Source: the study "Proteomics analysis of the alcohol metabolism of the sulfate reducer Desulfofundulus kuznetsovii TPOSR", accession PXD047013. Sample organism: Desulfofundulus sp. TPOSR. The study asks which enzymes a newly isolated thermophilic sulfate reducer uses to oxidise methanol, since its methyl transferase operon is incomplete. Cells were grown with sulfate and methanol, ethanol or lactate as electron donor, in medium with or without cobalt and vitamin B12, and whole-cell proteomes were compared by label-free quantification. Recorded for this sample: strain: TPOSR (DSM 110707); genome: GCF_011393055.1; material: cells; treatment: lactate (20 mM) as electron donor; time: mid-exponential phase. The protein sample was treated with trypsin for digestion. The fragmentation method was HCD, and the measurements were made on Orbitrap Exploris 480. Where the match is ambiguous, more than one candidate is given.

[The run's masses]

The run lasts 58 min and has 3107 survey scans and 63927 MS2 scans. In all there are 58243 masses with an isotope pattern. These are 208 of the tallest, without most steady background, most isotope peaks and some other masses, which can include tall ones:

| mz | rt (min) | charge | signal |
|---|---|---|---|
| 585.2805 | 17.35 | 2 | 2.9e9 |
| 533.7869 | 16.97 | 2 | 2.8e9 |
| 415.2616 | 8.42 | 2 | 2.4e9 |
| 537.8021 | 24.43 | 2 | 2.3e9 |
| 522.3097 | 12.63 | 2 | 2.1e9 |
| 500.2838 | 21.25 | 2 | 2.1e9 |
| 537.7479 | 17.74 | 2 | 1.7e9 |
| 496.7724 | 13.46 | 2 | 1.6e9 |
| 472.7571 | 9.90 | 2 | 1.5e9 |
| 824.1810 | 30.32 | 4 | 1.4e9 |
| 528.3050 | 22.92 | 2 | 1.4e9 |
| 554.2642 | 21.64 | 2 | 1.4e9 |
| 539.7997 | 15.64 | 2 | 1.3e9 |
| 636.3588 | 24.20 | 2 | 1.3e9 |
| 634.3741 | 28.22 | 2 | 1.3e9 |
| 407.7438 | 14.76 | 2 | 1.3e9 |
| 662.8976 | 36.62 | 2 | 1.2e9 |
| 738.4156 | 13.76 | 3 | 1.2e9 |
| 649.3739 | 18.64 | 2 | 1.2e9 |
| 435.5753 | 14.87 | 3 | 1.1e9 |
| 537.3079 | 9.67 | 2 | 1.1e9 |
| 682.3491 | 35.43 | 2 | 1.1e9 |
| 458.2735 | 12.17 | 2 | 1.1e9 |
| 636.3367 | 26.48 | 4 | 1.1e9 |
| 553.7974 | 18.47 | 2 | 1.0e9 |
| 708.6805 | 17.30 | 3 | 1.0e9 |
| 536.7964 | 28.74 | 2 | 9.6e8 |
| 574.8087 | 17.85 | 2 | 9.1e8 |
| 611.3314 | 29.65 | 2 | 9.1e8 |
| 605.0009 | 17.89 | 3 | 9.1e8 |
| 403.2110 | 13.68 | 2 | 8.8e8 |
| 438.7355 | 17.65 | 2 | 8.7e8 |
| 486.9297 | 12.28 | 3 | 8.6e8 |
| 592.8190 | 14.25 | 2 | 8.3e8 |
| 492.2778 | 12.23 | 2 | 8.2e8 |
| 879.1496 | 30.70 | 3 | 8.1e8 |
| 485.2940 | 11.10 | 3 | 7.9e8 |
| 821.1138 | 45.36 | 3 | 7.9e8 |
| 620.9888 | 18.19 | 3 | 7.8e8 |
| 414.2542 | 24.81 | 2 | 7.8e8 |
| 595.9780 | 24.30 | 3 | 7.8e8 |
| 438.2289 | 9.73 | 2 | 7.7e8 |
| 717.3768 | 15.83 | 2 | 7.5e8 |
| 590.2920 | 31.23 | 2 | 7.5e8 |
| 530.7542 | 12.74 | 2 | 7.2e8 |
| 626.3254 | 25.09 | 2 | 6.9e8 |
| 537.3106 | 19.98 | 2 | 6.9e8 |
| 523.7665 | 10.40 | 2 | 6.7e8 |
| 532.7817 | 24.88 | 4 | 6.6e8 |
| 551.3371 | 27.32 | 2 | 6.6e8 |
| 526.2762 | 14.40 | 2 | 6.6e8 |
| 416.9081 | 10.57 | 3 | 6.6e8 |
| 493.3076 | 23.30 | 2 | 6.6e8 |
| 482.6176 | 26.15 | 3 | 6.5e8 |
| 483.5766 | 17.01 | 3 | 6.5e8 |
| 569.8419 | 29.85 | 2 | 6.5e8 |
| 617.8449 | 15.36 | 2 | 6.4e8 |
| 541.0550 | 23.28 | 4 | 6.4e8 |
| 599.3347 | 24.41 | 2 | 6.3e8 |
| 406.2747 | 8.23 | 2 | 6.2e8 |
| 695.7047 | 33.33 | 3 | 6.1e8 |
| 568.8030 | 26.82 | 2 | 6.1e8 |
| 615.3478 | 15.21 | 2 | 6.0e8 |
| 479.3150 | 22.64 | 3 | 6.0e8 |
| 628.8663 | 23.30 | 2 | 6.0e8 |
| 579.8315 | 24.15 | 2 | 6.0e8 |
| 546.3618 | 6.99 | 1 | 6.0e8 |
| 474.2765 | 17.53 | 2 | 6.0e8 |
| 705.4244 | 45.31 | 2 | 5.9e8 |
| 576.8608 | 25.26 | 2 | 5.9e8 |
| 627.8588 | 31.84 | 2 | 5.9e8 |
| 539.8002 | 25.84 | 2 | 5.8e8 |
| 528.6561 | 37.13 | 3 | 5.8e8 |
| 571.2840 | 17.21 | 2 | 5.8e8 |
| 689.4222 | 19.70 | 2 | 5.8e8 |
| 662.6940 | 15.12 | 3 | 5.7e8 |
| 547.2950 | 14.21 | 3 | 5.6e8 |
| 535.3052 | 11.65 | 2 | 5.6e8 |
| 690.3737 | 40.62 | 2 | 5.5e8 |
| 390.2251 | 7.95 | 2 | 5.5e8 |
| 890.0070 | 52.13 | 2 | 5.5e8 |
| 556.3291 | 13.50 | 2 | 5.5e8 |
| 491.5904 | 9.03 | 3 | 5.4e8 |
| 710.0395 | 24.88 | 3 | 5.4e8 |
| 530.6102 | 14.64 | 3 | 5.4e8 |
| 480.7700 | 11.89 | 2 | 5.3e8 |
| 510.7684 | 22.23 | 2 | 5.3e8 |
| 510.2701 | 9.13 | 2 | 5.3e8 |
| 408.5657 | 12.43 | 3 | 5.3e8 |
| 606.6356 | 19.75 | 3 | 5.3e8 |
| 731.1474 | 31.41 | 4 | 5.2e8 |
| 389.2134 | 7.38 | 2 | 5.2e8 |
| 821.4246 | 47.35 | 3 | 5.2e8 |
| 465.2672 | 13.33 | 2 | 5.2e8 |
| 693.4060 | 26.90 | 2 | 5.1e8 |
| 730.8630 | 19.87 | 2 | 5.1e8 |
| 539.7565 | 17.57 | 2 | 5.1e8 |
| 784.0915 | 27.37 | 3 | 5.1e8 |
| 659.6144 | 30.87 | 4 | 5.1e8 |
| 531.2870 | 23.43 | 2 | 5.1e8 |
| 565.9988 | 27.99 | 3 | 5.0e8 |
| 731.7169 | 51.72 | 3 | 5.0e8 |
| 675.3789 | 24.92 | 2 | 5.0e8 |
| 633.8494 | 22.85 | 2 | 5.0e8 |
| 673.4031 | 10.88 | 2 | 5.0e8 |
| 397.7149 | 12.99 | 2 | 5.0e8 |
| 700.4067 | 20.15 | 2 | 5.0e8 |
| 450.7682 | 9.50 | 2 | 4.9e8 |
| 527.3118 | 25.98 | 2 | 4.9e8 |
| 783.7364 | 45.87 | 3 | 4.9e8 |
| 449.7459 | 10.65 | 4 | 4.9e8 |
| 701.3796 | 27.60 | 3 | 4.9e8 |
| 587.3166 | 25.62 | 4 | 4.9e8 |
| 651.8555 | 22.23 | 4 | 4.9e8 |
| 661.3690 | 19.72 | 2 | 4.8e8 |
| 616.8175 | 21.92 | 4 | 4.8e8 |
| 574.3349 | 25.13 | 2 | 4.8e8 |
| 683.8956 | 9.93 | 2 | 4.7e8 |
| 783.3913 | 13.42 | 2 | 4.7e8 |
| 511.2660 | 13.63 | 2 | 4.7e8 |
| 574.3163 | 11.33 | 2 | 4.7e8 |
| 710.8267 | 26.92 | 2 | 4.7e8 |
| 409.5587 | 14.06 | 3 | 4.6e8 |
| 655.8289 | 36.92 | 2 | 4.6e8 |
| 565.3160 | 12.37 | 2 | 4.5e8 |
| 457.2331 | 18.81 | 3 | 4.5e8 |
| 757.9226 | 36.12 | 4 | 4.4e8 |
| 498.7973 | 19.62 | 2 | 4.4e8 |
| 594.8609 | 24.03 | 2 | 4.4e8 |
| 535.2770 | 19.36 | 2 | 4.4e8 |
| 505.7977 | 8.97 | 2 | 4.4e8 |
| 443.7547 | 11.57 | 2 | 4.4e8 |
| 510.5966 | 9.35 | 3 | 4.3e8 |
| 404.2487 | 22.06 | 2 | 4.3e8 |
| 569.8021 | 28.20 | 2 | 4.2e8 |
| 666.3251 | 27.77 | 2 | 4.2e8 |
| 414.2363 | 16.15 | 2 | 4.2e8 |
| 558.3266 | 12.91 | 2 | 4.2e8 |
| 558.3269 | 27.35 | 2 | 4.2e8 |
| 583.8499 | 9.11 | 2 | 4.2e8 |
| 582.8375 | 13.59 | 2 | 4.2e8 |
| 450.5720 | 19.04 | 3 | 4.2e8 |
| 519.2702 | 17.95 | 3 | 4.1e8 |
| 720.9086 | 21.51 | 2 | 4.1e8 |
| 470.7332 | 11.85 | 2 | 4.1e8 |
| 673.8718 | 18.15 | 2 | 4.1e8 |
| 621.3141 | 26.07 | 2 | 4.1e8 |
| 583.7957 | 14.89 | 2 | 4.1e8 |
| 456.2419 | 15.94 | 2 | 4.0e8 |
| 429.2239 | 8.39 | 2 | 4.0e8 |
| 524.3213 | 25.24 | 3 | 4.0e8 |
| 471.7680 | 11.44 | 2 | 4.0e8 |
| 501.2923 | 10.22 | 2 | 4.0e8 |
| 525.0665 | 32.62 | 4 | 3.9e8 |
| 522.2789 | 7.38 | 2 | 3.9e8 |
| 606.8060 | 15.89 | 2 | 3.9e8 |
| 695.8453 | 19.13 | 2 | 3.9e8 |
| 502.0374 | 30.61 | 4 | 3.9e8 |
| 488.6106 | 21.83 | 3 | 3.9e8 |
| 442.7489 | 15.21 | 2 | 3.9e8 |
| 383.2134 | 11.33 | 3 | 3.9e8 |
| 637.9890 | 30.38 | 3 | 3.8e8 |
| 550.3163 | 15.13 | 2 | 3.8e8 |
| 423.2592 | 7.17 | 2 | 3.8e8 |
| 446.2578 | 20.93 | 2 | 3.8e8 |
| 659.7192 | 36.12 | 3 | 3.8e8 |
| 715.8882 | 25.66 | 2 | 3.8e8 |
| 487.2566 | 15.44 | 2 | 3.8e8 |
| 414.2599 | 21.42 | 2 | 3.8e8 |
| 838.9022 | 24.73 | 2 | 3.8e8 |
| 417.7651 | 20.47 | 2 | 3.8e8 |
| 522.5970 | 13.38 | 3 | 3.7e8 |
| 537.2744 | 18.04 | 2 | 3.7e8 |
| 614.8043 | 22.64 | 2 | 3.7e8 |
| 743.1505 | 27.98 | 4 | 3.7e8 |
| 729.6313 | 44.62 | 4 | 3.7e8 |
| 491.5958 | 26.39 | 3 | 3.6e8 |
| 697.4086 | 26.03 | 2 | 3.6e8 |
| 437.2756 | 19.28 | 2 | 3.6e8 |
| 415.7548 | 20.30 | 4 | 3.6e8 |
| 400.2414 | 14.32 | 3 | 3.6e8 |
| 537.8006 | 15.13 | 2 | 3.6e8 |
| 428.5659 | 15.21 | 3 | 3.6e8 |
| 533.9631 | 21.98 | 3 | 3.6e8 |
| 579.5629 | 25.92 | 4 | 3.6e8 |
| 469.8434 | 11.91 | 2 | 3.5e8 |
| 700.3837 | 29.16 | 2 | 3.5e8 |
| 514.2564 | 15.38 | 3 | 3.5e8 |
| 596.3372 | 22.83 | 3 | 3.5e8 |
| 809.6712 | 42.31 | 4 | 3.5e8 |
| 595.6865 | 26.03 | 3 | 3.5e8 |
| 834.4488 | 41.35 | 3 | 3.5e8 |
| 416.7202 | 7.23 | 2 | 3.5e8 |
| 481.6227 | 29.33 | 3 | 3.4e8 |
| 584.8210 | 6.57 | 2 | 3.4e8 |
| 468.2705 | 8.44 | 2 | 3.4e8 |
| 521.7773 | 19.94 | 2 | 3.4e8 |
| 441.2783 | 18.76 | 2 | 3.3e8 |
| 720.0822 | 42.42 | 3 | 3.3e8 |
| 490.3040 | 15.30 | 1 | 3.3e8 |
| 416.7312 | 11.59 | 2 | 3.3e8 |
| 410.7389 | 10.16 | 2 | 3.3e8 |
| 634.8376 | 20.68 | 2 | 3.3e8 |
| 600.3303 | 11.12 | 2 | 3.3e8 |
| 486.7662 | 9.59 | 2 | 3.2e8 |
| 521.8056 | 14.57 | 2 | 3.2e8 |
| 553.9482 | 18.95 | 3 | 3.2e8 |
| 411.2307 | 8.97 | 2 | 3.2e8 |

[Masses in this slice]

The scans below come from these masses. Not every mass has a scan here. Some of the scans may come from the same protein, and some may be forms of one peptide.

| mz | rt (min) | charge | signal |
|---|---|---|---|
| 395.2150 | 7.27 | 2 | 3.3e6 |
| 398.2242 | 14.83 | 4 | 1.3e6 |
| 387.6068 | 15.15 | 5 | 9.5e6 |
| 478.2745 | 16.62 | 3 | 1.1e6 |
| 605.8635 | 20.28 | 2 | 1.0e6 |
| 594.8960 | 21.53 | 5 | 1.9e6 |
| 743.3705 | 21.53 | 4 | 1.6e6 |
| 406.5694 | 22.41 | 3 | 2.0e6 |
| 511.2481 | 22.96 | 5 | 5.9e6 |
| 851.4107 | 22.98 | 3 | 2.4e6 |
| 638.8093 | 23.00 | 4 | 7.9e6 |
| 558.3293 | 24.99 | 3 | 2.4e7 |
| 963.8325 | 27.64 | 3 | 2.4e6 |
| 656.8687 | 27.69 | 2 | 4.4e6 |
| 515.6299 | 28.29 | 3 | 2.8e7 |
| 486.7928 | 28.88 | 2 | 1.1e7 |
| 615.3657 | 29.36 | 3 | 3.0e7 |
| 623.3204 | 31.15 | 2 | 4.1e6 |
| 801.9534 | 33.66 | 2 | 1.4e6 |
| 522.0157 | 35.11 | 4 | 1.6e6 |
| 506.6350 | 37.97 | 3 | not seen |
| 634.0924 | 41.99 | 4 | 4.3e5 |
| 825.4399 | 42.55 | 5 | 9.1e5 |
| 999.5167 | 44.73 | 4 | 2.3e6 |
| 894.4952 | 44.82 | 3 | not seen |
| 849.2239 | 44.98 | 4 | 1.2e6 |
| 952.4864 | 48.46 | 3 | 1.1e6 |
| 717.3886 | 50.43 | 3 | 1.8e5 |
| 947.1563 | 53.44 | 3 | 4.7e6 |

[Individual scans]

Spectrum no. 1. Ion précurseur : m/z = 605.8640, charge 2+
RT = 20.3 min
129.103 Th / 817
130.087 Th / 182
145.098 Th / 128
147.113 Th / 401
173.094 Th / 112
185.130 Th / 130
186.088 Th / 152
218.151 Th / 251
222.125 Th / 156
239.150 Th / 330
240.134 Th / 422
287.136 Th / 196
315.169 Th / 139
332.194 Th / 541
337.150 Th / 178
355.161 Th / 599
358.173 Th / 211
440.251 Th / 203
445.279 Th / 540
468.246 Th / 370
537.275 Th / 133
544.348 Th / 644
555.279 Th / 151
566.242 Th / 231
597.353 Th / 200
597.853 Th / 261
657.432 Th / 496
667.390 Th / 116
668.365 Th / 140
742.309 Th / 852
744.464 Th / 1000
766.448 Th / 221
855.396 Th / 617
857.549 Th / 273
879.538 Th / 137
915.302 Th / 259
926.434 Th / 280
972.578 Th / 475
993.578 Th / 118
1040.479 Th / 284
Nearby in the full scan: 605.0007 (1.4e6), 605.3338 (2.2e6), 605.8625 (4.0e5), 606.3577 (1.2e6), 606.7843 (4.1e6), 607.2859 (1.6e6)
Call: no peptide assigned

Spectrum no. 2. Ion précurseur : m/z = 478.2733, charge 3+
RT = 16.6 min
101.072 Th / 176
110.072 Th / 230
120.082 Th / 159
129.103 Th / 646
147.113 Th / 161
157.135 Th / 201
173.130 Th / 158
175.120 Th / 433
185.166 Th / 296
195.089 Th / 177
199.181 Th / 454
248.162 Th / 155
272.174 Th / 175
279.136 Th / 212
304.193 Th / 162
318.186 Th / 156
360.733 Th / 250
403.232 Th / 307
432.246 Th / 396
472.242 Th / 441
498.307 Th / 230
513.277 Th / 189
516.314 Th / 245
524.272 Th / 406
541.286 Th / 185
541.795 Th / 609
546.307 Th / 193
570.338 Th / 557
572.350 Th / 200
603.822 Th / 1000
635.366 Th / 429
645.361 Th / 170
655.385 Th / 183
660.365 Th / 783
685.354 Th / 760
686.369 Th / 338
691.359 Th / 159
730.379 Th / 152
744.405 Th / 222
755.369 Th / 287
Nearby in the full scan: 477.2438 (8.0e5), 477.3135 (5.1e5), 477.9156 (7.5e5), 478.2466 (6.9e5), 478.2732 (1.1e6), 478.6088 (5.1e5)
Call: LIDRHIDALNPR - 99%
Matched peaks:
- 603.822: y10(2+)
- 660.365: y11(2+)
- 685.354: y6
- 570.338: y5
- 199.181: a2
- 175.120: y1
- 635.366: b5
- 432.246: b7(2+)
- 110.072: immonium H
- 498.307: b4
- 546.307: y9(2+)
- 272.174: y2
- 318.186: b5(2+)

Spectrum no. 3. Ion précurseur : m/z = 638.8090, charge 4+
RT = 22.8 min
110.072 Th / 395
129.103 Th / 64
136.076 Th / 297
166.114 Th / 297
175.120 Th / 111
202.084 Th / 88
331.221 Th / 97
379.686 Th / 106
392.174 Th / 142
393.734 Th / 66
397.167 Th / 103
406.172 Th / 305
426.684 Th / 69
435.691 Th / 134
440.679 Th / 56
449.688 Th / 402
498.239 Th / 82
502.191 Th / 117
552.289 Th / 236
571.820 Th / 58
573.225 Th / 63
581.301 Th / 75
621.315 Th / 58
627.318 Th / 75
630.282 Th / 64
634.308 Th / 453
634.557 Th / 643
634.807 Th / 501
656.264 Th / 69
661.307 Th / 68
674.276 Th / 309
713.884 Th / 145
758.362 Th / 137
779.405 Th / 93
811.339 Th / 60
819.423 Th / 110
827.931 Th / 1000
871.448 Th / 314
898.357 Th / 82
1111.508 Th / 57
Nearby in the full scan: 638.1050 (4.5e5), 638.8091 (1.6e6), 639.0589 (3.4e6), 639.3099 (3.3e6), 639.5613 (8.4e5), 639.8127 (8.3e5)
Call: RDDDATHSPMFHQVEGLAVDRR - 99%
Matched peaks:
- 827.931: y14(2+)
- 634.557: precursor-17(4+)
- 634.807: precursor-17(4+) M+1
- 634.308: precursor-18(4+)
- 449.688: b8(2+)
- 110.072: immonium H
- 871.448: y15(2+)
- 674.276: b6
- 406.172: b7(2+)
- 166.114: y2(2+)
- 552.289: y14(3+)
- 713.884: y12(2+)
- 502.191: b4
- 175.120: y1
- 819.423: y14-17(2+)
- 397.167: b7-18(2+)
- 331.221: y2
- 779.405: y13(2+)
- 581.301: y15(3+)
- 656.264: b6-18
- 393.734: y7(2+)
- 573.225: b5
- 811.339: b7
- 571.820: y10(2+)
- 1111.508: b20(2+)
- 440.679: b8-18(2+)

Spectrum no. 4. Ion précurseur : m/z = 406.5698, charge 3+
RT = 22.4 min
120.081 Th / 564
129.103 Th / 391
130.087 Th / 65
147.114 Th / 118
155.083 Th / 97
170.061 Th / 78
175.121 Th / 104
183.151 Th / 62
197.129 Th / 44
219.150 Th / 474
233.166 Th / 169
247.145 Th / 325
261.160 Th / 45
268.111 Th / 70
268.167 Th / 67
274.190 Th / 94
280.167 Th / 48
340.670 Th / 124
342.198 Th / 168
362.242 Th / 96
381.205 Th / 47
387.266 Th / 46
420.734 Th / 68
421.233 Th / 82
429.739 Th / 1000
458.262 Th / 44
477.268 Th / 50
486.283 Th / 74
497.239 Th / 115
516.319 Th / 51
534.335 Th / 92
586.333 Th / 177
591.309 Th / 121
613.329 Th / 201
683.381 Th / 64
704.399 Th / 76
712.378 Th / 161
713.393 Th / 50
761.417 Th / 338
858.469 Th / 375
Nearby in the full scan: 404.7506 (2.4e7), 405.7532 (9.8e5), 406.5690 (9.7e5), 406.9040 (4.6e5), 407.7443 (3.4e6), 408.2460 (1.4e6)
Call: VFLPGLNDSKK - 99%
Matched peaks:
- 429.739: y8(2+)
- 120.081: immonium F
- 219.150: a2
- 129.103: y1-18
- 858.469: y8
- 761.417: y7
- 247.145: b2
- 233.166: internal FL-28
- 591.309: y5
- 147.114: y1
- 497.239: internal PGLND
- 155.083: internal PG
- 362.242: y3
- 421.233: y8-17(2+)
- 704.399: y6
- 486.283: y9(2+)
- 420.734: y8-18(2+)
- 268.167: internal LPG
- 130.087: y1-17
- 477.268: y4
- 261.160: internal FL

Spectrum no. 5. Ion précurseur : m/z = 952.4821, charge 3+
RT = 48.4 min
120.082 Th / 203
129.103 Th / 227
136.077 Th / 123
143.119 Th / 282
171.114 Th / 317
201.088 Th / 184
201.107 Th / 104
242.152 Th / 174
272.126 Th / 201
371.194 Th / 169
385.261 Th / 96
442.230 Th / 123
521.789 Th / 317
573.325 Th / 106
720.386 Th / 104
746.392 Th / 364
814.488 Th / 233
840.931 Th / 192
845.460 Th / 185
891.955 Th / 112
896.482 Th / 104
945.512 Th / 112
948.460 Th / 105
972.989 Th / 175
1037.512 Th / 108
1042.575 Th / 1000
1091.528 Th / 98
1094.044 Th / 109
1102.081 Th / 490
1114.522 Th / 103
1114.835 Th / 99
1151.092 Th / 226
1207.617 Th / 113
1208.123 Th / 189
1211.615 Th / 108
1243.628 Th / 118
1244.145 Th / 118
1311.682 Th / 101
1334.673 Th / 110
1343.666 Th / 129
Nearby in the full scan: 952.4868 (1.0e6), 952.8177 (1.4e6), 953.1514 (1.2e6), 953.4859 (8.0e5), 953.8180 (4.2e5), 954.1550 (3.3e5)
Call: AVAEALNLEYTPLHE[Methyl]VMDVPVDLM[Oxidation]R - 30% / anything else - 70%
Matched peaks:
- 746.392: y6
- 171.114: b2
- 143.119: a2
- 272.126: internal AEA
- 840.931: y14(2+)
- 1208.123: y20(2+) M+1
- 845.460: y7
- 972.989: y16(2+)
- 242.152: b3
- 371.194: b4
- 442.230: b5
- 136.077: immonium Y
- 1207.617: y20(2+)
- 1334.673: y23-17(2+)
- 1094.044: y18(2+)
- 1037.512: y17(2+)
- 1091.528: y9

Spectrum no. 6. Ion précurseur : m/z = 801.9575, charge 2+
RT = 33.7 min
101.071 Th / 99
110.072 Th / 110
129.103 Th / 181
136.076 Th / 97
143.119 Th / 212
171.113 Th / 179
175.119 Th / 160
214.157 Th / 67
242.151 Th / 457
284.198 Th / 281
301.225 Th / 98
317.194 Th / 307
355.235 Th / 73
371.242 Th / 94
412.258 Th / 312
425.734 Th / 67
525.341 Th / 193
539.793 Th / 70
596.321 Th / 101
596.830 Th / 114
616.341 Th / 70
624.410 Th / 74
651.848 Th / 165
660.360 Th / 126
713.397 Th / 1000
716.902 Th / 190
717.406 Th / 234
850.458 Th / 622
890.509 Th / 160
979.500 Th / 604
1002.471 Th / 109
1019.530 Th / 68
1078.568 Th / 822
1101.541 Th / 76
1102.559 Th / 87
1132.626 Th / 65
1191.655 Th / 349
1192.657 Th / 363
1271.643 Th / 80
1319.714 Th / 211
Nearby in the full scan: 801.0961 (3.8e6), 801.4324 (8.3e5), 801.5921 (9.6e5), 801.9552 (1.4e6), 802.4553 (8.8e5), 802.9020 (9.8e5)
Call: GIIQIVEHPALDAAR - 99%
Matched peaks:
- 713.397: y7
- 1078.568: y10
- 850.458: y8
- 979.500: y9
- 242.151: internal IQ
- 1192.657: y11 M+1
- 1191.655: y11
- 412.258: b4
- 317.194: y3
- 284.198: b3
- 717.406: y13(2+) M+1
- 143.119: a2
- 1319.714: y12
- 525.341: b5
- 716.902: y13(2+)
- 171.113: b2
- 651.848: y12-17(2+)
- 890.509: b8
- 175.119: y1
- 660.360: y12(2+)
- 110.072: immonium H
- 101.071: immonium Q
- 624.410: b6
- 355.235: internal IIQ
- 616.341: y6
- 539.793: y10(2+)
- 425.734: y8(2+)
- 214.157: internal IQ-28

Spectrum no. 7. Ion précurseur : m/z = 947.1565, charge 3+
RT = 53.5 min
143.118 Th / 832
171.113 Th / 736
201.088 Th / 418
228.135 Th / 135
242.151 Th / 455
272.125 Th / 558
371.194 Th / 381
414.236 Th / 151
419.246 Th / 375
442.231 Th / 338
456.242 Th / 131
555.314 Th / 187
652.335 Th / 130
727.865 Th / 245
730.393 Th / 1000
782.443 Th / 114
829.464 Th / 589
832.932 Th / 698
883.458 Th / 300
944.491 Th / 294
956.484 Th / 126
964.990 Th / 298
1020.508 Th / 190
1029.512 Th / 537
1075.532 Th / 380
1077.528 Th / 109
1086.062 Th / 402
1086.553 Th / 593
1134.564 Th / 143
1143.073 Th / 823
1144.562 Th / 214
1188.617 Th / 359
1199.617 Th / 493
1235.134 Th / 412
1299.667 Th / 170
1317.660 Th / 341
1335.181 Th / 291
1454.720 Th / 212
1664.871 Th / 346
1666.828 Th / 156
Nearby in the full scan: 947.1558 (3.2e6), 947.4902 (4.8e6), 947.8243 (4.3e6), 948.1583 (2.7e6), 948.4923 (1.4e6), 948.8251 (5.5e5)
Call: AVAEALNLEYTPLHE[Methyl]VMDVPVDLMR - 50% / anything else - 50%
Matched peaks:
- 730.393: y6
- 143.118: a2
- 1143.073: y19(2+)
- 171.113: b2
- 832.932: y14(2+)
- 829.464: y7
- 272.125: internal AEA
- 1029.512: y17(2+)
- 1199.617: y20(2+)
- 242.151: b3
- 201.088: internal AE
- 1235.134: y21(2+)
- 1086.062: y18(2+)
- 371.194: b4
- 1075.532: y9
- 419.246: y3
- 1664.871: y14
- 1317.660: y11
- 442.231: b5
- 883.458: y15(2+)
- 964.990: y16(2+)
- 944.491: y8
- 1335.181: y23(2+)
- 727.865: y12(2+)
- 1454.720: y12
- 1020.508: y17-18(2+)
- 555.314: b6
- 1299.667: y22(2+)
- 414.236: a5
- 1134.564: y19-17(2+)
- 228.135: internal LN
- 652.335: b7-17
- 956.484: y16-17(2+)
- 782.443: b8

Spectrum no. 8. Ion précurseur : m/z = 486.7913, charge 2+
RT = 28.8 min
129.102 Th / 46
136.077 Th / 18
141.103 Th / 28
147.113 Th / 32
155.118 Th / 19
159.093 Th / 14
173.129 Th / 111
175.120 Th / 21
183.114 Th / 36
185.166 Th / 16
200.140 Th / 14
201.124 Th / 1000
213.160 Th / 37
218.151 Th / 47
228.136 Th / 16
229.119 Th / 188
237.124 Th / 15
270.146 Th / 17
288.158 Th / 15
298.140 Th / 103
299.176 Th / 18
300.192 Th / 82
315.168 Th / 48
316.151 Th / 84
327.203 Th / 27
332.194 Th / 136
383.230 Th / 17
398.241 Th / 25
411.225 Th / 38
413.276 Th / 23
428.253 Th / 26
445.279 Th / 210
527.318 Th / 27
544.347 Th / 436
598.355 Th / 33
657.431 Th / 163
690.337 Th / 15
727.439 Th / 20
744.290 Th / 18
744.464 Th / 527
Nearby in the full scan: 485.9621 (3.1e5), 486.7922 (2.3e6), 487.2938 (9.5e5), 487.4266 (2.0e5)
Call: DLSIVLNAK - 99%
Matched peaks:
- 201.124: a2
- 744.464: y7
- 544.347: y5
- 445.279: y4
- 229.119: b2
- 657.431: y6
- 332.194: y3
- 298.140: b3-18
- 316.151: b3
- 300.192: internal SIV
- 315.168: y3-17
- 218.151: y2
- 129.102: y1-18
- 411.225: b4-18
- 213.160: internal IV
- 147.113: y1
- 527.318: y5-17
- 327.203: internal VLN
- 428.253: y4-17
- 398.241: internal VLNA
- 413.276: internal LSIV
- 727.439: y7-17
- 228.136: internal LN
- 185.166: internal IV-28
- 288.158: a3
- 200.140: y2-18

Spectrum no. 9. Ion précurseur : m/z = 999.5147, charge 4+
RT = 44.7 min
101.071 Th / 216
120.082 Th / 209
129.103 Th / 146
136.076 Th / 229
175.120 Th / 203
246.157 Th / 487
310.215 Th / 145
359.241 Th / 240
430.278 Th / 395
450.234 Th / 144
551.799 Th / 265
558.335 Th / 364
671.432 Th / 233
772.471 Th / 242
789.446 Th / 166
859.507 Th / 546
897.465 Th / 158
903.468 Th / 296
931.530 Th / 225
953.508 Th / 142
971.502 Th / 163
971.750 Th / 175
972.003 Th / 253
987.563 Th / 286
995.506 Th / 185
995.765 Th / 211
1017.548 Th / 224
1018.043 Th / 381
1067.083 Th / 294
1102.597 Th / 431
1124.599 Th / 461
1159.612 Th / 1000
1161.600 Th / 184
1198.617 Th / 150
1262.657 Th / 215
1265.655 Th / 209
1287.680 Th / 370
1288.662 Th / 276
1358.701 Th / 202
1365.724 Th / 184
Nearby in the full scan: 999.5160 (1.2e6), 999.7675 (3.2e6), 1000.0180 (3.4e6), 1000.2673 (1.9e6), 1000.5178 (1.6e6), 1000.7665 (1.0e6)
Call: KGFLETLAANGYVEGKNLQVDFQNAQGDQSTLQAIAR - 99%
Matched peaks:
- 1159.612: y11
- 859.507: y8
- 246.157: y2
- 1124.599: b21(2+)
- 1102.597: b11
- 430.278: y4
- 1018.043: b19(2+) M+1
- 1287.680: y12
- 558.335: y5
- 903.468: b25(3+)
- 1067.083: b20(2+)
- 987.563: y9
- 551.799: b11(2+)
- 772.471: y7
- 359.241: y3
- 671.432: y6
- 136.076: immonium Y
- 931.530: b9
- 1017.548: b19(2+)
- 101.071: immonium Q
- 1265.655: b12
- 120.082: immonium F
- 175.120: y1
- 1358.701: y13
- 789.446: b7
- 953.508: b18(2+)

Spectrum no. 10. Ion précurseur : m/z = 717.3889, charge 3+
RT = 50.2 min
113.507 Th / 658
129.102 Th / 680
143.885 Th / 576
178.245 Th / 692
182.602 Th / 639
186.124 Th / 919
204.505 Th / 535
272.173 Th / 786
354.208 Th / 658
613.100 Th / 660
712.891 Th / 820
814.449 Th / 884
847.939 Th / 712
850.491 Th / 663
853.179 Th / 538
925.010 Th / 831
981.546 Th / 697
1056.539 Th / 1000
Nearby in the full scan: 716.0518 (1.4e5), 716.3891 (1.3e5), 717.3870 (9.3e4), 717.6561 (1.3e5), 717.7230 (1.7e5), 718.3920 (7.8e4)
Call: unassigned

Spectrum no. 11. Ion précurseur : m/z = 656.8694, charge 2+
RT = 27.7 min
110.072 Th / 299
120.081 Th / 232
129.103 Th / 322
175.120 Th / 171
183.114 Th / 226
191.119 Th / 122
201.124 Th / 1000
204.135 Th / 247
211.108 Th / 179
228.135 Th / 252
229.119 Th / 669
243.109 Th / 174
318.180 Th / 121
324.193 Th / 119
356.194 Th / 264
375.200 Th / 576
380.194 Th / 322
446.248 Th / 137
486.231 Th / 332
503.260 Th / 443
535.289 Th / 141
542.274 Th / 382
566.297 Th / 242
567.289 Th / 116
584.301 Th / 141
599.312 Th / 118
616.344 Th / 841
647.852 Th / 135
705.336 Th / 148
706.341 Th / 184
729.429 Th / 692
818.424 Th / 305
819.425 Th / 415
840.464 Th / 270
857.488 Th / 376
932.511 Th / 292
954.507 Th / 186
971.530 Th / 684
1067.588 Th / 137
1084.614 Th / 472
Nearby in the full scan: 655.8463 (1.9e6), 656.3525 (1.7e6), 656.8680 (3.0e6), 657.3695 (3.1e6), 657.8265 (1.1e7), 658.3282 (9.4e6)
Call: EVLNQLLQGNGK - 99%
Matched peaks:
- 201.124: a2
- 616.344: y6
- 729.429: y7
- 971.530: y9
- 229.119: b2
- 375.200: y4
- 1084.614: y10
- 503.260: y5
- 857.488: y8
- 486.231: y5-17
- 129.103: y1-18
- 840.464: y8-17
- 356.194: internal LNQ
- 228.135: internal LN
- 204.135: y2
- 566.297: b5-18
- 954.507: y9-17
- 211.108: b2-18
- 243.109: internal NQ
- 584.301: b5
- 1067.588: y10-17
- 318.180: y3
- 324.193: b3-18
- 599.312: y6-17

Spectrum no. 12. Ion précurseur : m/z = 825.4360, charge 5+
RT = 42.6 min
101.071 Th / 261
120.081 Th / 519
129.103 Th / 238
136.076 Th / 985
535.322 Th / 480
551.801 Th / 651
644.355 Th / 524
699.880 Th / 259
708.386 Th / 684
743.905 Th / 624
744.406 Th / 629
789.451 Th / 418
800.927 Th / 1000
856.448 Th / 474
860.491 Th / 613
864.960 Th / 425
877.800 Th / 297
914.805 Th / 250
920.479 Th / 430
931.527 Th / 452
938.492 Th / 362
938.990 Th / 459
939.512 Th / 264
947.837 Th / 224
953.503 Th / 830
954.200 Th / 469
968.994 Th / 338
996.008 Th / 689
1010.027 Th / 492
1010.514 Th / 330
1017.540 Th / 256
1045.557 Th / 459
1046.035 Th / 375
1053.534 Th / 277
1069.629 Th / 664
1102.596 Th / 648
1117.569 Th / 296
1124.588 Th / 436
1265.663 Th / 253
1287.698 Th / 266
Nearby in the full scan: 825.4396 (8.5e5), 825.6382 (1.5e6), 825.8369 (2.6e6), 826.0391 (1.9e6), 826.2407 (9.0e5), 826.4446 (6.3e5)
Against scan 9, the neutral mass is about 128.11 Da heavier. The peaks in common include scan 9's b7, b9, b11, b11(2+), b12, b18(2+), b19(2+) and b21(2+). Moved by the same mass: scan 9's y11 to 1287.698 (y12 here).
Call: KGFLETLAANGYVEGKNLQVDFQNAQGDQSTLQAIARK - 90%
Matched peaks:
- 800.927: y15(2+)
- 136.076: immonium Y
- 953.503: b18(2+)
- 996.008: y18(2+)
- 708.386: y13(2+)
- 551.801: b11(2+)
- 1102.596: b11
- 744.406: y14(2+) M+1
- 743.905: y14(2+)
- 860.491: b8
- 644.355: y12(2+)
- 120.081: immonium F
- 856.448: y16-17(2+)
- 938.990: y17(2+) M+1
- 931.527: b9
- 1124.588: b21(2+)
- 920.479: y25(3+)
- 864.960: y16(2+)
- 789.451: b7
- 938.492: y17(2+)
- 1287.698: y12
- 101.071: immonium Q
- 699.880: y13-17(2+)
- 1017.540: b19(2+)
- 1265.663: b12
- 129.103: y1-18

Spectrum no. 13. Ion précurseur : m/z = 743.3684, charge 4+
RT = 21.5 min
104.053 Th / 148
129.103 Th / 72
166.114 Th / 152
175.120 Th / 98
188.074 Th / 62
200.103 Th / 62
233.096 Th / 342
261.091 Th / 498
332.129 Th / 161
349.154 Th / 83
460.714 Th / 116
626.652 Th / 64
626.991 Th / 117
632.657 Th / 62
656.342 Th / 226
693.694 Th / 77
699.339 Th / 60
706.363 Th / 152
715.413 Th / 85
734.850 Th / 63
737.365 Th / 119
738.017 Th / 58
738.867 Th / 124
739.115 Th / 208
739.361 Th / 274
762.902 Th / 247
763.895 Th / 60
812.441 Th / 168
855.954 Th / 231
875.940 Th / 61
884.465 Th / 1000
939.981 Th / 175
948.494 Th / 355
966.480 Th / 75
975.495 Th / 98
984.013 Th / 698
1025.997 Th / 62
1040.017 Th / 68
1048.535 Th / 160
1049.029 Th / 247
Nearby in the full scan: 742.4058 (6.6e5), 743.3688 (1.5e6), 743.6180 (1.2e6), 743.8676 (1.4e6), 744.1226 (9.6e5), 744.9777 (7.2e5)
Call: VYRRDDDATHSPMFHQVEGLAVDRR - 60% / anything else - 40%
Matched peaks:
- 739.361: precursor-17(4+) M+1
- 739.115: precursor-17(4+)
- 939.981: y16(2+)
- 166.114: y2(2+)
- 104.053: immonium M
- 738.867: precursor-18(4+)
- 626.991: y16(3+)
- 460.714: b7(2+)
- 175.120: y1
- 1025.997: y18(2+)

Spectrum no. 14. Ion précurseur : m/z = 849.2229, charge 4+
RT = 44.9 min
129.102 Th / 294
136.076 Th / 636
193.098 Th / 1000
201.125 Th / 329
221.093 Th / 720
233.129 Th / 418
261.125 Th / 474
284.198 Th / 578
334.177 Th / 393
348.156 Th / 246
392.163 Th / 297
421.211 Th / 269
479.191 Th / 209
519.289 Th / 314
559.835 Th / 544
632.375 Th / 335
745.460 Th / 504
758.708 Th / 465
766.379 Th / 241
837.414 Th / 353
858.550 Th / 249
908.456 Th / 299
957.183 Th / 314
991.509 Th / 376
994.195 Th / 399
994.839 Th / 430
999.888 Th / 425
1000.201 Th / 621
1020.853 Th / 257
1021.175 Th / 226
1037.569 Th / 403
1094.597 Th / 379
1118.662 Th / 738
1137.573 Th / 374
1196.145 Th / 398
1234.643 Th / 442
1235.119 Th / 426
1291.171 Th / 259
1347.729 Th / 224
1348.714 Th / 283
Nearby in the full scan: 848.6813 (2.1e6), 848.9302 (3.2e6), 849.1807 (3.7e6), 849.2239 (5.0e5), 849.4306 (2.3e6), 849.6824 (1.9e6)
Call: LGIIQIVEHPALDAARKGFLETLAANGYVEGK - 60% / anything else - 40%
Matched peaks:
- 136.076: immonium Y
- 284.198: b3
- 1037.569: y29(3+)
- 1196.145: y23(2+)
- 837.414: y8
- 957.183: y27(3+)
- 908.456: y9
- 129.102: y1-18
- 766.379: y7

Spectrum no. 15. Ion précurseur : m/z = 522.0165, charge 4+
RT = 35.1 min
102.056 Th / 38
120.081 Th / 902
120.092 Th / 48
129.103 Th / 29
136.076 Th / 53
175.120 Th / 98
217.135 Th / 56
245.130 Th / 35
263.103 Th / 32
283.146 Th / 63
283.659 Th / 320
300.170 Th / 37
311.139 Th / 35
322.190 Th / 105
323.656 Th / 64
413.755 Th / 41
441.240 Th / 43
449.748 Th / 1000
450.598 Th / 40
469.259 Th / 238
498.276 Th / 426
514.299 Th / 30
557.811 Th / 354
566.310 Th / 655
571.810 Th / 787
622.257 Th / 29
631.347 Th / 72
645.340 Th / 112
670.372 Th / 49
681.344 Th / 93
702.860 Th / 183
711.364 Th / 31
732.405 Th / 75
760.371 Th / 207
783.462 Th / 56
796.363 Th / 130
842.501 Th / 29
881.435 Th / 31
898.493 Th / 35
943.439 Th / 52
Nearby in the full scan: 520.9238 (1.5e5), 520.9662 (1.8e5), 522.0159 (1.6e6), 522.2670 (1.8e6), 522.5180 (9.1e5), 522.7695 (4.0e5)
Call: IRNSGRVDPFFDDPFFR - 99%
Matched peaks:
- 449.748: b8(2+)
- 120.081: immonium F
- 571.810: b10(2+)
- 566.310: y4
- 498.276: b9(2+)
- 283.659: y4(2+)
- 469.259: y3
- 760.371: b13(2+)
- 702.860: b12(2+)
- 796.363: y6
- 645.340: b11(2+)
- 322.190: y2
- 175.120: y1
- 681.344: y5
- 783.462: b7
- 217.135: internal PF-28
- 943.439: y7
- 441.240: b8-17(2+)
- 300.170: b8(3+)
- 898.493: b8
- 245.130: internal PF
- 263.103: internal FD
- 622.257: internal PFFDD

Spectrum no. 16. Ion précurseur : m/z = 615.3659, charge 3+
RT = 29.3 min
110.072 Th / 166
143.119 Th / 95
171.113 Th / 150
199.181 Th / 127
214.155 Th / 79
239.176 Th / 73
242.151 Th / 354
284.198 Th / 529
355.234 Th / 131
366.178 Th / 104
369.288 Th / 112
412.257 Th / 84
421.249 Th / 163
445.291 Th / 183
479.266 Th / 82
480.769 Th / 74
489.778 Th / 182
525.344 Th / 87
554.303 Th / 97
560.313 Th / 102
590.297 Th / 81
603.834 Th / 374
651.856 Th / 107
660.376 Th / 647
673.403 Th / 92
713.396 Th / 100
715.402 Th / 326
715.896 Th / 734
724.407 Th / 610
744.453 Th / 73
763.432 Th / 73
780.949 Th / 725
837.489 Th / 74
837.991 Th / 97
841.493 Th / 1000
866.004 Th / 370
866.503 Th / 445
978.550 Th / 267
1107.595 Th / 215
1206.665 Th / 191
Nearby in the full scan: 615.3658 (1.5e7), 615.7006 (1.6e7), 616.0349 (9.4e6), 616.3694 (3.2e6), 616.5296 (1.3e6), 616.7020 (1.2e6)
Compared with scan 6, the neutral mass is about 241.18 Da heavier. Shifted by that mass, divided by the ion's charge: that scan's y10(2+) to 660.376 (y12(2+) here), y12(2+) to 780.949 (y14(2+) here), y13(2+) to 837.489 (y15(2+) here).
Call: LGIIQIVEHPALDAARK - 99%
Matched peaks:
- 841.493: y8
- 715.896: y13-17(2+)
- 780.949: y14(2+)
- 660.376: y12(2+)
- 724.407: y13(2+)
- 284.198: b3
- 866.503: y16(2+) M+1
- 603.834: y11(2+)
- 866.004: y16(2+)
- 242.151: internal IQ
- 715.402: y13-18(2+)
- 978.550: y9
- 1107.595: y10
- 1206.665: y11
- 445.291: y4
- 489.778: y9(2+)
- 110.072: immonium H
- 421.249: y8(2+)
- 171.113: b2
- 355.234: internal IIQ
- 651.856: y12-17(2+)
- 366.178: internal VEH
- 560.313: y5
- 554.303: y10(2+)
- 837.991: y15(2+) M+1
- 143.119: a2
- 673.403: y6
- 525.344: b5
- 412.257: internal GIIQ
- 479.266: internal IVEH
- 214.155: internal IQ-28
- 837.489: y15(2+)
- 480.769: y9-18(2+)

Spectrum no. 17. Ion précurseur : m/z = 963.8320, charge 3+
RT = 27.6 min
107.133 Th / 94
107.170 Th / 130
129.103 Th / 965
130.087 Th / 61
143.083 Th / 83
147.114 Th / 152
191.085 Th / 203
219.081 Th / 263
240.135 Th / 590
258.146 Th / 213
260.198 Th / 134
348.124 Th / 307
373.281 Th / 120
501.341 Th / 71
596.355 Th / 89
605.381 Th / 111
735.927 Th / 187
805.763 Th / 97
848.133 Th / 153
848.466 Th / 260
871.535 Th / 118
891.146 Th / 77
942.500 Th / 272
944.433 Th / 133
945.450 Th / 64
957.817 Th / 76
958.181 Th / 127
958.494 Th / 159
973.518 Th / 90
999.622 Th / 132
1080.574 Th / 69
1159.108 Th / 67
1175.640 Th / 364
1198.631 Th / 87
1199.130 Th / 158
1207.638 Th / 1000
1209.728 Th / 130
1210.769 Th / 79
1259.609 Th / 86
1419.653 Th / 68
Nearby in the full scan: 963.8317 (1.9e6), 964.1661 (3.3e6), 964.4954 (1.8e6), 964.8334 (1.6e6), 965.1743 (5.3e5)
Call: SMEKPGTNVTGTTDM[Oxidation]NPIKEQLQLLK - 99%
Matched peaks:
- 1207.638: y22(2+)
- 129.103: y1-18
- 240.135: internal EK-18
- 1175.640: y22-64(2+)
- 348.124: b3
- 942.500: precursor-64(3+)
- 219.081: b2
- 258.146: internal EK
- 191.085: a2
- 735.927: y12(2+)
- 1199.130: y22-17(2+)
- 147.114: y1
- 260.198: y2
- 999.622: y8
- 373.281: y3
- 871.535: y7
- 605.381: y10(2+)
- 973.518: y17(2+)
- 1198.631: y22-18(2+)
- 891.146: y24(3+)
- 957.817: precursor-18(3+)
- 501.341: y4
- 1419.653: b14
- 1159.108: y21(2+)
- 130.087: y1-17

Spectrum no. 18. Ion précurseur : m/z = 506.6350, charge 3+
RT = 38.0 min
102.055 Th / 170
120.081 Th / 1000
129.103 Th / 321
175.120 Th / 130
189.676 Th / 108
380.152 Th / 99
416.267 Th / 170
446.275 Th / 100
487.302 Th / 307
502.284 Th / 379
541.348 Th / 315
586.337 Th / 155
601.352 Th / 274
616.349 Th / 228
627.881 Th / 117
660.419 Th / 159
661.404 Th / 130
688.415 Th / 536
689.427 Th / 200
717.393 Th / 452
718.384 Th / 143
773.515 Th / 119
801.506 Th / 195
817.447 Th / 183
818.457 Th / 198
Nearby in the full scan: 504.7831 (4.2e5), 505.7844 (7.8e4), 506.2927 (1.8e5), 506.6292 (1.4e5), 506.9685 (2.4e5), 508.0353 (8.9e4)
Call: RLLASFLTEALQR - 99%
Matched peaks:
- 120.081: immonium F
- 688.415: b6
- 717.393: y6
- 541.348: b5
- 487.302: y4
- 616.349: y5
- 801.506: b7
- 102.055: immonium E
- 416.267: y3
- 175.120: y1

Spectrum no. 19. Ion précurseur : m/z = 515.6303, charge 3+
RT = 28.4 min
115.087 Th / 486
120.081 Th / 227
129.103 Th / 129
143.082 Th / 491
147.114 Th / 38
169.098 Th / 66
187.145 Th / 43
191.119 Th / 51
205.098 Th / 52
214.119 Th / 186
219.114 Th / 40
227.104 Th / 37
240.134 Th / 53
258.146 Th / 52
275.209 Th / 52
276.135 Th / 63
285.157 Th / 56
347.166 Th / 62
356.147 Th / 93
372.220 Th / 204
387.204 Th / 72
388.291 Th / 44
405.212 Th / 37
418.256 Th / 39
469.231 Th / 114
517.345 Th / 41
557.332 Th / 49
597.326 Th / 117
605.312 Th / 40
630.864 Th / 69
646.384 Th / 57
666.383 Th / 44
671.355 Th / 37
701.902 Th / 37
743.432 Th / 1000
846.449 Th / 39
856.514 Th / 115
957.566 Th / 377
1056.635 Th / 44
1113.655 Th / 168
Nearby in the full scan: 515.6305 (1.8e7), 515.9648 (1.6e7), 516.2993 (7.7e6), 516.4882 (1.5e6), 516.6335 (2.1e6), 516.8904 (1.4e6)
Call: AAAAFGVTIPEELKK - 99%
Matched peaks:
- 743.432: y6
- 143.082: b2
- 115.087: a2
- 957.566: y8
- 120.081: immonium F
- 372.220: y6(2+)
- 214.119: b3
- 1113.655: y10
- 129.103: y1-18
- 597.326: internal PEELK
- 856.514: y7
- 469.231: internal IPEE
- 356.147: internal PEE
- 630.864: y11(2+)
- 276.135: internal AFG
- 646.384: y5
- 285.157: b4
- 240.134: internal GVT-18
- 205.098: internal FG
- 258.146: internal GVT
- 275.209: y2
- 191.119: internal AF-28
- 557.332: y10(2+)
- 1056.635: y9
- 388.291: y3
- 666.383: y12(2+)
- 219.114: internal AF
- 147.114: y1
- 701.902: y13(2+)
- 405.212: internal FGVT
- 671.355: b8-18
- 227.104: internal PE

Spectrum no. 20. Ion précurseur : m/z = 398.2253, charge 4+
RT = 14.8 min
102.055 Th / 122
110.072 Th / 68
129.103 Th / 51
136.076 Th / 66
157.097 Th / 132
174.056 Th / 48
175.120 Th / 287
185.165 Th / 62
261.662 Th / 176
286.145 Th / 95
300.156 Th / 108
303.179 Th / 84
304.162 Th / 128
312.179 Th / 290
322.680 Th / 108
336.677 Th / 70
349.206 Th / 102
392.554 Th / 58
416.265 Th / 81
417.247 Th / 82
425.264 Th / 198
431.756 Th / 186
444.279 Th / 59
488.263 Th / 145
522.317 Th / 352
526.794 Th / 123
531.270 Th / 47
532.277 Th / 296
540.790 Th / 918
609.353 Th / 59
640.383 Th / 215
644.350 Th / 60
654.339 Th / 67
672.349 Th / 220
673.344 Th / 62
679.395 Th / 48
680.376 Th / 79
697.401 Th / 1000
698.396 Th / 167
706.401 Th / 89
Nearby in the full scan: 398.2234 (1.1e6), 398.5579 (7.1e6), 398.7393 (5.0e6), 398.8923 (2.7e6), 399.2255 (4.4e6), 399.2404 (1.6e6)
Call: none found

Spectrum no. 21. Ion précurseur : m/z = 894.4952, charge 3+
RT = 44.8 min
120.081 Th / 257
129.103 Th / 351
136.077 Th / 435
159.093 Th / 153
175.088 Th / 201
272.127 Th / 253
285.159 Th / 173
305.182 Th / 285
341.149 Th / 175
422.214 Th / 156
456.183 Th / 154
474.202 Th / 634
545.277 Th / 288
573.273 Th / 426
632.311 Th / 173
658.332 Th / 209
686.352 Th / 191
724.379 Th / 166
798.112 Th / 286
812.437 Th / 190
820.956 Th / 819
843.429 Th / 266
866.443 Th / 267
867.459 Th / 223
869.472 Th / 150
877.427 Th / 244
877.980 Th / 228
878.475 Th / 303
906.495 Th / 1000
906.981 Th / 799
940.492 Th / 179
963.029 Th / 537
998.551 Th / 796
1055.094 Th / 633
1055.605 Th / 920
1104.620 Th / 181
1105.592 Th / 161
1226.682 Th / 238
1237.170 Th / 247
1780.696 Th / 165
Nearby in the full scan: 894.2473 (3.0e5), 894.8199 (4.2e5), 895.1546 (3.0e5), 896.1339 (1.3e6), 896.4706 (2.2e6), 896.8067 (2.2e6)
Call: VGEWVIAIGNPFGLDHTVTVGVISAK isolated at M+2 - 90%
Matched peaks:
- 906.495: y18(2+)
- 1055.605: y21(2+) M+1
- 820.956: y16(2+)
- 998.551: y20(2+)
- 1055.094: y21(2+)
- 963.029: y19(2+)
- 129.103: a2
- 878.475: y17(2+) M+1
- 305.182: y3
- 120.081: immonium F
- 1226.682: y12
- 877.980: y17(2+)
- 812.437: y16-17(2+)
- 1104.620: y22(2+)
- 285.159: internal IGN
- 159.093: immonium W
- 869.472: y17-17(2+)

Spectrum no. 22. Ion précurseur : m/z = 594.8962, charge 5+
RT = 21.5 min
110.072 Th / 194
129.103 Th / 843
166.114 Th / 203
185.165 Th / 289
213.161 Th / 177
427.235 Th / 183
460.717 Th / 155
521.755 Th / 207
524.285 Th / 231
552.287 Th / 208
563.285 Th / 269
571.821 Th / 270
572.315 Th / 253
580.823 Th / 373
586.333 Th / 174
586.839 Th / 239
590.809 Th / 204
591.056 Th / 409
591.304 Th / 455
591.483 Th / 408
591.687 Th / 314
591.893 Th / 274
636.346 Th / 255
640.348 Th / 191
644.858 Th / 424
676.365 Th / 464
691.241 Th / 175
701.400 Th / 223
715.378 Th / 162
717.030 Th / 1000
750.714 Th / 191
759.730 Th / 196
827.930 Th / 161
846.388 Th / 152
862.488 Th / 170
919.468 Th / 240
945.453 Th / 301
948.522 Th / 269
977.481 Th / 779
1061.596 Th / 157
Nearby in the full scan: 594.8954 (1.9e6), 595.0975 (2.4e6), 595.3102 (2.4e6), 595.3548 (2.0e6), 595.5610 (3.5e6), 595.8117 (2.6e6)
Against scan 3, this peptide measures about 418.24 Da heavier. Recurring here: scan 3's y2(2+), y10(2+), y14(2+) and y14(3+).
Call: VYRRDDDATHSPMFHQVEGLAVDRR - 60% / anything else - 40%
Matched peaks:
- 591.483: precursor-17(5+)
- 591.687: precursor-17(5+) M+1
- 591.893: precursor-17(5+) M+2
- 571.821: y10(2+)
- 552.287: y14(3+)
- 166.114: y2(2+)
- 110.072: immonium H
- 640.348: y11(2+)
- 427.235: y11(3+)
- 827.930: y14(2+)
- 460.717: b7(2+)
- 846.388: b14(2+)

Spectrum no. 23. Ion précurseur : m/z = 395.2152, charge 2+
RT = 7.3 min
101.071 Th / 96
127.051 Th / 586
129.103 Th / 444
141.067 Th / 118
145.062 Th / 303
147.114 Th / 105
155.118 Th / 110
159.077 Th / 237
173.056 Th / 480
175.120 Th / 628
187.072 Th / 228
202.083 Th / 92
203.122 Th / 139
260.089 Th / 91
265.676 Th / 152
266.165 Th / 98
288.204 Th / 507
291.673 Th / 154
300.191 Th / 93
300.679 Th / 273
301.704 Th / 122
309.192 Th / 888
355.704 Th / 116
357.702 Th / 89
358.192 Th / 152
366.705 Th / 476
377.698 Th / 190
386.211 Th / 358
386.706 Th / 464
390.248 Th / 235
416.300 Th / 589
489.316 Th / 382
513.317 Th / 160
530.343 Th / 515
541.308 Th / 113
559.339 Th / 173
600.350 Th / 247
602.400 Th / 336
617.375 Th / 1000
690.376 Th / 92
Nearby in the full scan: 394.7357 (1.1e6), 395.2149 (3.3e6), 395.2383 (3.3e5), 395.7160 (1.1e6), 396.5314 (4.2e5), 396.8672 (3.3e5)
Call: GDSNKIR - 99%
Matched peaks:
- 617.375: y5
- 309.192: y5(2+)
- 175.120: y1
- 416.300: y3
- 530.343: y4
- 288.204: y2
- 173.056: b2
- 366.705: y6(2+)
- 386.706: precursor-17(2+)
- 386.211: precursor-18(2+)
- 145.062: a2
- 300.679: y5-17(2+)
- 600.350: y5-17
- 513.317: y4-17
- 265.676: y4(2+)
- 358.192: y6-17(2+)
- 202.083: internal SN
- 260.089: b3
- 357.702: y6-18(2+)

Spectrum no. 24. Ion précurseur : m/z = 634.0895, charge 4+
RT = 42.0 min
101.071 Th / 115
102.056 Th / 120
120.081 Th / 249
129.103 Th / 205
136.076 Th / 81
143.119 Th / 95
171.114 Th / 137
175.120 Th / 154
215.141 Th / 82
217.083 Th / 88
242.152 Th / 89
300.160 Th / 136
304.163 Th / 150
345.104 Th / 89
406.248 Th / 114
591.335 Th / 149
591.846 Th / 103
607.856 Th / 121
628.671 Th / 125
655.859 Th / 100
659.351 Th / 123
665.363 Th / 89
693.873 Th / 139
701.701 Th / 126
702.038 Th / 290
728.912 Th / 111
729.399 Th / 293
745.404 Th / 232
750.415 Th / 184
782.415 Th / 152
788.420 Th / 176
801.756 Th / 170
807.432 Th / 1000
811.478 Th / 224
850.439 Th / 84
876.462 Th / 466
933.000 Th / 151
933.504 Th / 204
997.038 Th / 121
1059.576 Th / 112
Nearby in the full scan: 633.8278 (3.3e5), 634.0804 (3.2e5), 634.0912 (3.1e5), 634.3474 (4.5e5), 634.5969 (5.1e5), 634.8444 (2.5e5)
Call: IGELQQLHDLGVSIIRAQEEER - 99%
Matched peaks:
- 807.432: y21(3+)
- 876.462: y15(2+)
- 745.404: y19(3+)
- 933.504: y16(2+) M+1
- 750.415: y13(2+)
- 788.420: y20(3+)
- 175.120: y1
- 933.000: y16(2+)
- 304.163: y2
- 693.873: y12(2+)
- 171.114: b2
- 300.160: b3
- 997.038: y17(2+)
- 102.056: immonium E
- 101.071: immonium Q
- 143.119: a2
- 242.152: internal LQ
- 665.363: y11(2+)

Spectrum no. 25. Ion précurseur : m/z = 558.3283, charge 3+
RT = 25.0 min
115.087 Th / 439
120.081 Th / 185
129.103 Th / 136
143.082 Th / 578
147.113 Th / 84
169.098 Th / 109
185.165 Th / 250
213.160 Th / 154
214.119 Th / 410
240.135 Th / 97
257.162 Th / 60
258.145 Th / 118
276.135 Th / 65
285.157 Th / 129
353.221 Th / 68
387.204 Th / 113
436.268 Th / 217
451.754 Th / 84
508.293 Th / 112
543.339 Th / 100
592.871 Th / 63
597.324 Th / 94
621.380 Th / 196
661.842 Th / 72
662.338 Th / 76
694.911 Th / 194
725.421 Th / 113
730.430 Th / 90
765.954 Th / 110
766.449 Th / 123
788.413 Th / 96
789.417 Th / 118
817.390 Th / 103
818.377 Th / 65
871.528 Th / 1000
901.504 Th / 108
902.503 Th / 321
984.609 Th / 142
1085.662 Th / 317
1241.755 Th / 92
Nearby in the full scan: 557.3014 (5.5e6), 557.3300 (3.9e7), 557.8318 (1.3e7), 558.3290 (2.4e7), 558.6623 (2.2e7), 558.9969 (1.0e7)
Relative to scan 19, the neutral mass is about 128.09 Da heavier. The peaks in common include that scan's b2, b3, b4 and y1. Moved by the same mass, divided by the ion's charge: that scan's y6 to 871.528 (y7 here), y6(2+) to 436.268 (y7(2+) here), y7 to 984.609 (y8 here), y8 to 1085.662 (y9 here), y10 to 1241.755 (y11 here).
Call: AAAAFGVTIPEELKKK - 99%
Matched peaks:
- 871.528: y7
- 143.082: b2
- 115.087: a2
- 214.119: b3
- 1085.662: y9
- 436.268: y7(2+)
- 621.380: y11(2+)
- 694.911: y12(2+)
- 120.081: immonium F
- 984.609: y8
- 129.103: y1-18
- 285.157: b4
- 766.449: y14(2+) M+1
- 258.145: internal GVT
- 725.421: internal PEELKK
- 765.954: y14(2+)
- 543.339: y9(2+)
- 240.135: internal GVT-18
- 597.324: internal PEELK
- 1241.755: y11
- 730.430: y13(2+)
- 147.113: y1
- 276.135: internal AFG
- 592.871: y10(2+)
- 257.162: a4

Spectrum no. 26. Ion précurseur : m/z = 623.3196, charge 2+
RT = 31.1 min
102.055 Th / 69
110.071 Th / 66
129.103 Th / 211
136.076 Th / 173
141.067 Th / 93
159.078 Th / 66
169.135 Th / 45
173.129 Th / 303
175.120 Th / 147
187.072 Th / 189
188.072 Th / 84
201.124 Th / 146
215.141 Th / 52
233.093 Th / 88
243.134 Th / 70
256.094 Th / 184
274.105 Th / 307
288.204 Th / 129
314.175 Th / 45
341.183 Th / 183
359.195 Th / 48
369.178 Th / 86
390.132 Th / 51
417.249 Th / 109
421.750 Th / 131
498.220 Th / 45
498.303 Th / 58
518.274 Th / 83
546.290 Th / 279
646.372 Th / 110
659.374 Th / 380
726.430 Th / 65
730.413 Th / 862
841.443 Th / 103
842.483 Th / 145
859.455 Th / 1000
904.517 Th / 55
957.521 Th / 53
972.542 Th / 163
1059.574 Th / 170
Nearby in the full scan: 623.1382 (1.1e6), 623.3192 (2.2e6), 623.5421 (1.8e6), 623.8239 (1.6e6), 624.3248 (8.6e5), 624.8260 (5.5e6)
Call: ADSLEALEEIR - 99%
Matched peaks:
- 859.455: y7
- 730.413: y6
- 659.374: y5
- 274.105: b3
- 173.129: internal SL-28
- 546.290: y4
- 187.072: b2
- 256.094: b3-18
- 1059.574: y9
- 972.542: y8
- 175.120: y1
- 201.124: internal SL
- 288.204: y2
- 417.249: y3
- 841.443: y7-18
- 369.178: b4-18
- 243.134: internal LE
- 102.055: immonium E
- 159.078: a2
- 215.141: internal LE-28
- 498.220: b5-18
- 314.175: internal LEA

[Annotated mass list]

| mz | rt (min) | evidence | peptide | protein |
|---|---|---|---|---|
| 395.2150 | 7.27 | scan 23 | GDSNKIR | Do/DeqQ family serine protease (A0A1M6MHR5) |
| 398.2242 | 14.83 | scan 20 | unknown | - |
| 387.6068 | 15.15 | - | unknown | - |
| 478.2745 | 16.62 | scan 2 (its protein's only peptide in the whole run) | LIDRHIDALNPR | 4-hydroxybenzoate polyprenyltransferase (A0A6N7IR99) (rests on one peptide) |
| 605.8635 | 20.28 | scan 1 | unknown | - |
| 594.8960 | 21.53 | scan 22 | VYRRDDDATHSPMFHQVEGLAVDRR (uncertain) | pheS, if the peptide is right |
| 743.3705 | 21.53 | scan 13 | VYRRDDDATHSPMFHQVEGLAVDRR (uncertain) | pheS, if the peptide is right |
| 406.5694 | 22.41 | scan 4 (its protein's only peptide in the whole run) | VFLPGLNDSKK | rnhB (rests on one peptide) |
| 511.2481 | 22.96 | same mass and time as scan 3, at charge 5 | RDDDATHSPMFHQVEGLAVDRR | pheS |
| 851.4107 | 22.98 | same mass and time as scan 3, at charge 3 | RDDDATHSPMFHQVEGLAVDRR | pheS |
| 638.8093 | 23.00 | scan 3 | RDDDATHSPMFHQVEGLAVDRR | pheS |
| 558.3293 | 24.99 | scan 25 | AAAAFGVTIPEELKKK | Putative ABC transport system substrate-binding protein (A0A1M6JRJ3) |
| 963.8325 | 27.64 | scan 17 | SMEKPGTNVTGTTDM[Oxidation]NPIKEQLQLLK | Putative ABC transport system substrate-binding protein (A0A1M6JRJ3) |
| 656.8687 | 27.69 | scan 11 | EVLNQLLQGNGK | Do/DeqQ family serine protease (A0A1M6MHR5) |
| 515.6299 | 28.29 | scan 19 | AAAAFGVTIPEELKK | Putative ABC transport system substrate-binding protein (A0A1M6JRJ3) |
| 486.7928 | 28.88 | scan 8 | DLSIVLNAK | Putative ABC transport system substrate-binding protein (A0A1M6JRJ3) |
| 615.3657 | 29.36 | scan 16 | LGIIQIVEHPALDAARK | Putative ABC transport system substrate-binding protein (A0A1M6JRJ3) |
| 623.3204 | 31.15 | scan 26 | ADSLEALEEIR | pheS |
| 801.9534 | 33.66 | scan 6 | GIIQIVEHPALDAAR | Putative ABC transport system substrate-binding protein (A0A1M6JRJ3) |
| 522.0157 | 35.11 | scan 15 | IRNSGRVDPFFDDPFFR | Do/DeqQ family serine protease (A0A1M6MHR5) |
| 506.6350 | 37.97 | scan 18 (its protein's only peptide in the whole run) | RLLASFLTEALQR | Heat-inducible transcription repressor HrcA (A0A1M6C5E5) (rests on one peptide) |
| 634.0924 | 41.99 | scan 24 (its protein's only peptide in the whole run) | IGELQQLHDLGVSIIRAQEEER | Histidine kinase (A0A1M6AFG9) (rests on one peptide) |
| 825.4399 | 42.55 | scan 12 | KGFLETLAANGYVEGKNLQVDFQNAQGDQSTLQAIARK | Putative ABC transport system substrate-binding protein (A0A1M6JRJ3) |
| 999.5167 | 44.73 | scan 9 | KGFLETLAANGYVEGKNLQVDFQNAQGDQSTLQAIAR | Putative ABC transport system substrate-binding protein (A0A1M6JRJ3) |
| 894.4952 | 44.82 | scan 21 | VGEWVIAIGNPFGLDHTVTVGVISAK isolated at M+2 | a variant or close relative of Do/DeqQ family serine protease (A0A1M6MHR5) |
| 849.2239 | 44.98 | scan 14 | LGIIQIVEHPALDAARKGFLETLAANGYVEGK (uncertain) | Putative ABC transport system substrate-binding protein (A0A1M6JRJ3), if the peptide is right |
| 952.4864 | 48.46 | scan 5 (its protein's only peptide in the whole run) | AVAEALNLEYTPLHE[Methyl]VMDVPVDLM[Oxidation]R (only a guess) | ald, if the peptide is right (rests on one peptide) |
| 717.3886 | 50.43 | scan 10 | unknown | - |
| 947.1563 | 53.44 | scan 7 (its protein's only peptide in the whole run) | AVAEALNLEYTPLHE[Methyl]VMDVPVDLMR (only a guess) | ald, if the peptide is right (rests on one peptide) |

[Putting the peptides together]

- Scans 3 and 26: 2 peptides of Phenylalanine--tRNA ligase alpha subunit (pheS, A0A1M6F6U9, Desulfofundulus thermosubterraneus). These scans cover residues 19-29 and 199-220 of its 340 residues. Scans 13 and 22 may belong here too.
- Scans 6, 8, 9, 12, 16, 17, 19 and 25: 8 peptides of Putative ABC transport system substrate-binding protein (SAMN02745219_02680, A0A1M6JRJ3, Desulfofundulus thermosubterraneus). These scans cover residues 38-91, 136-161 and 300-324 of its 330 residues. Scan 14 may belong here too.
- Scans 11, 15, 21 and 23: 4 peptides of Do/DeqQ family serine protease (SAMN02745219_03434, A0A1M6MHR5, Desulfofundulus thermosubterraneus) or of its close relatives.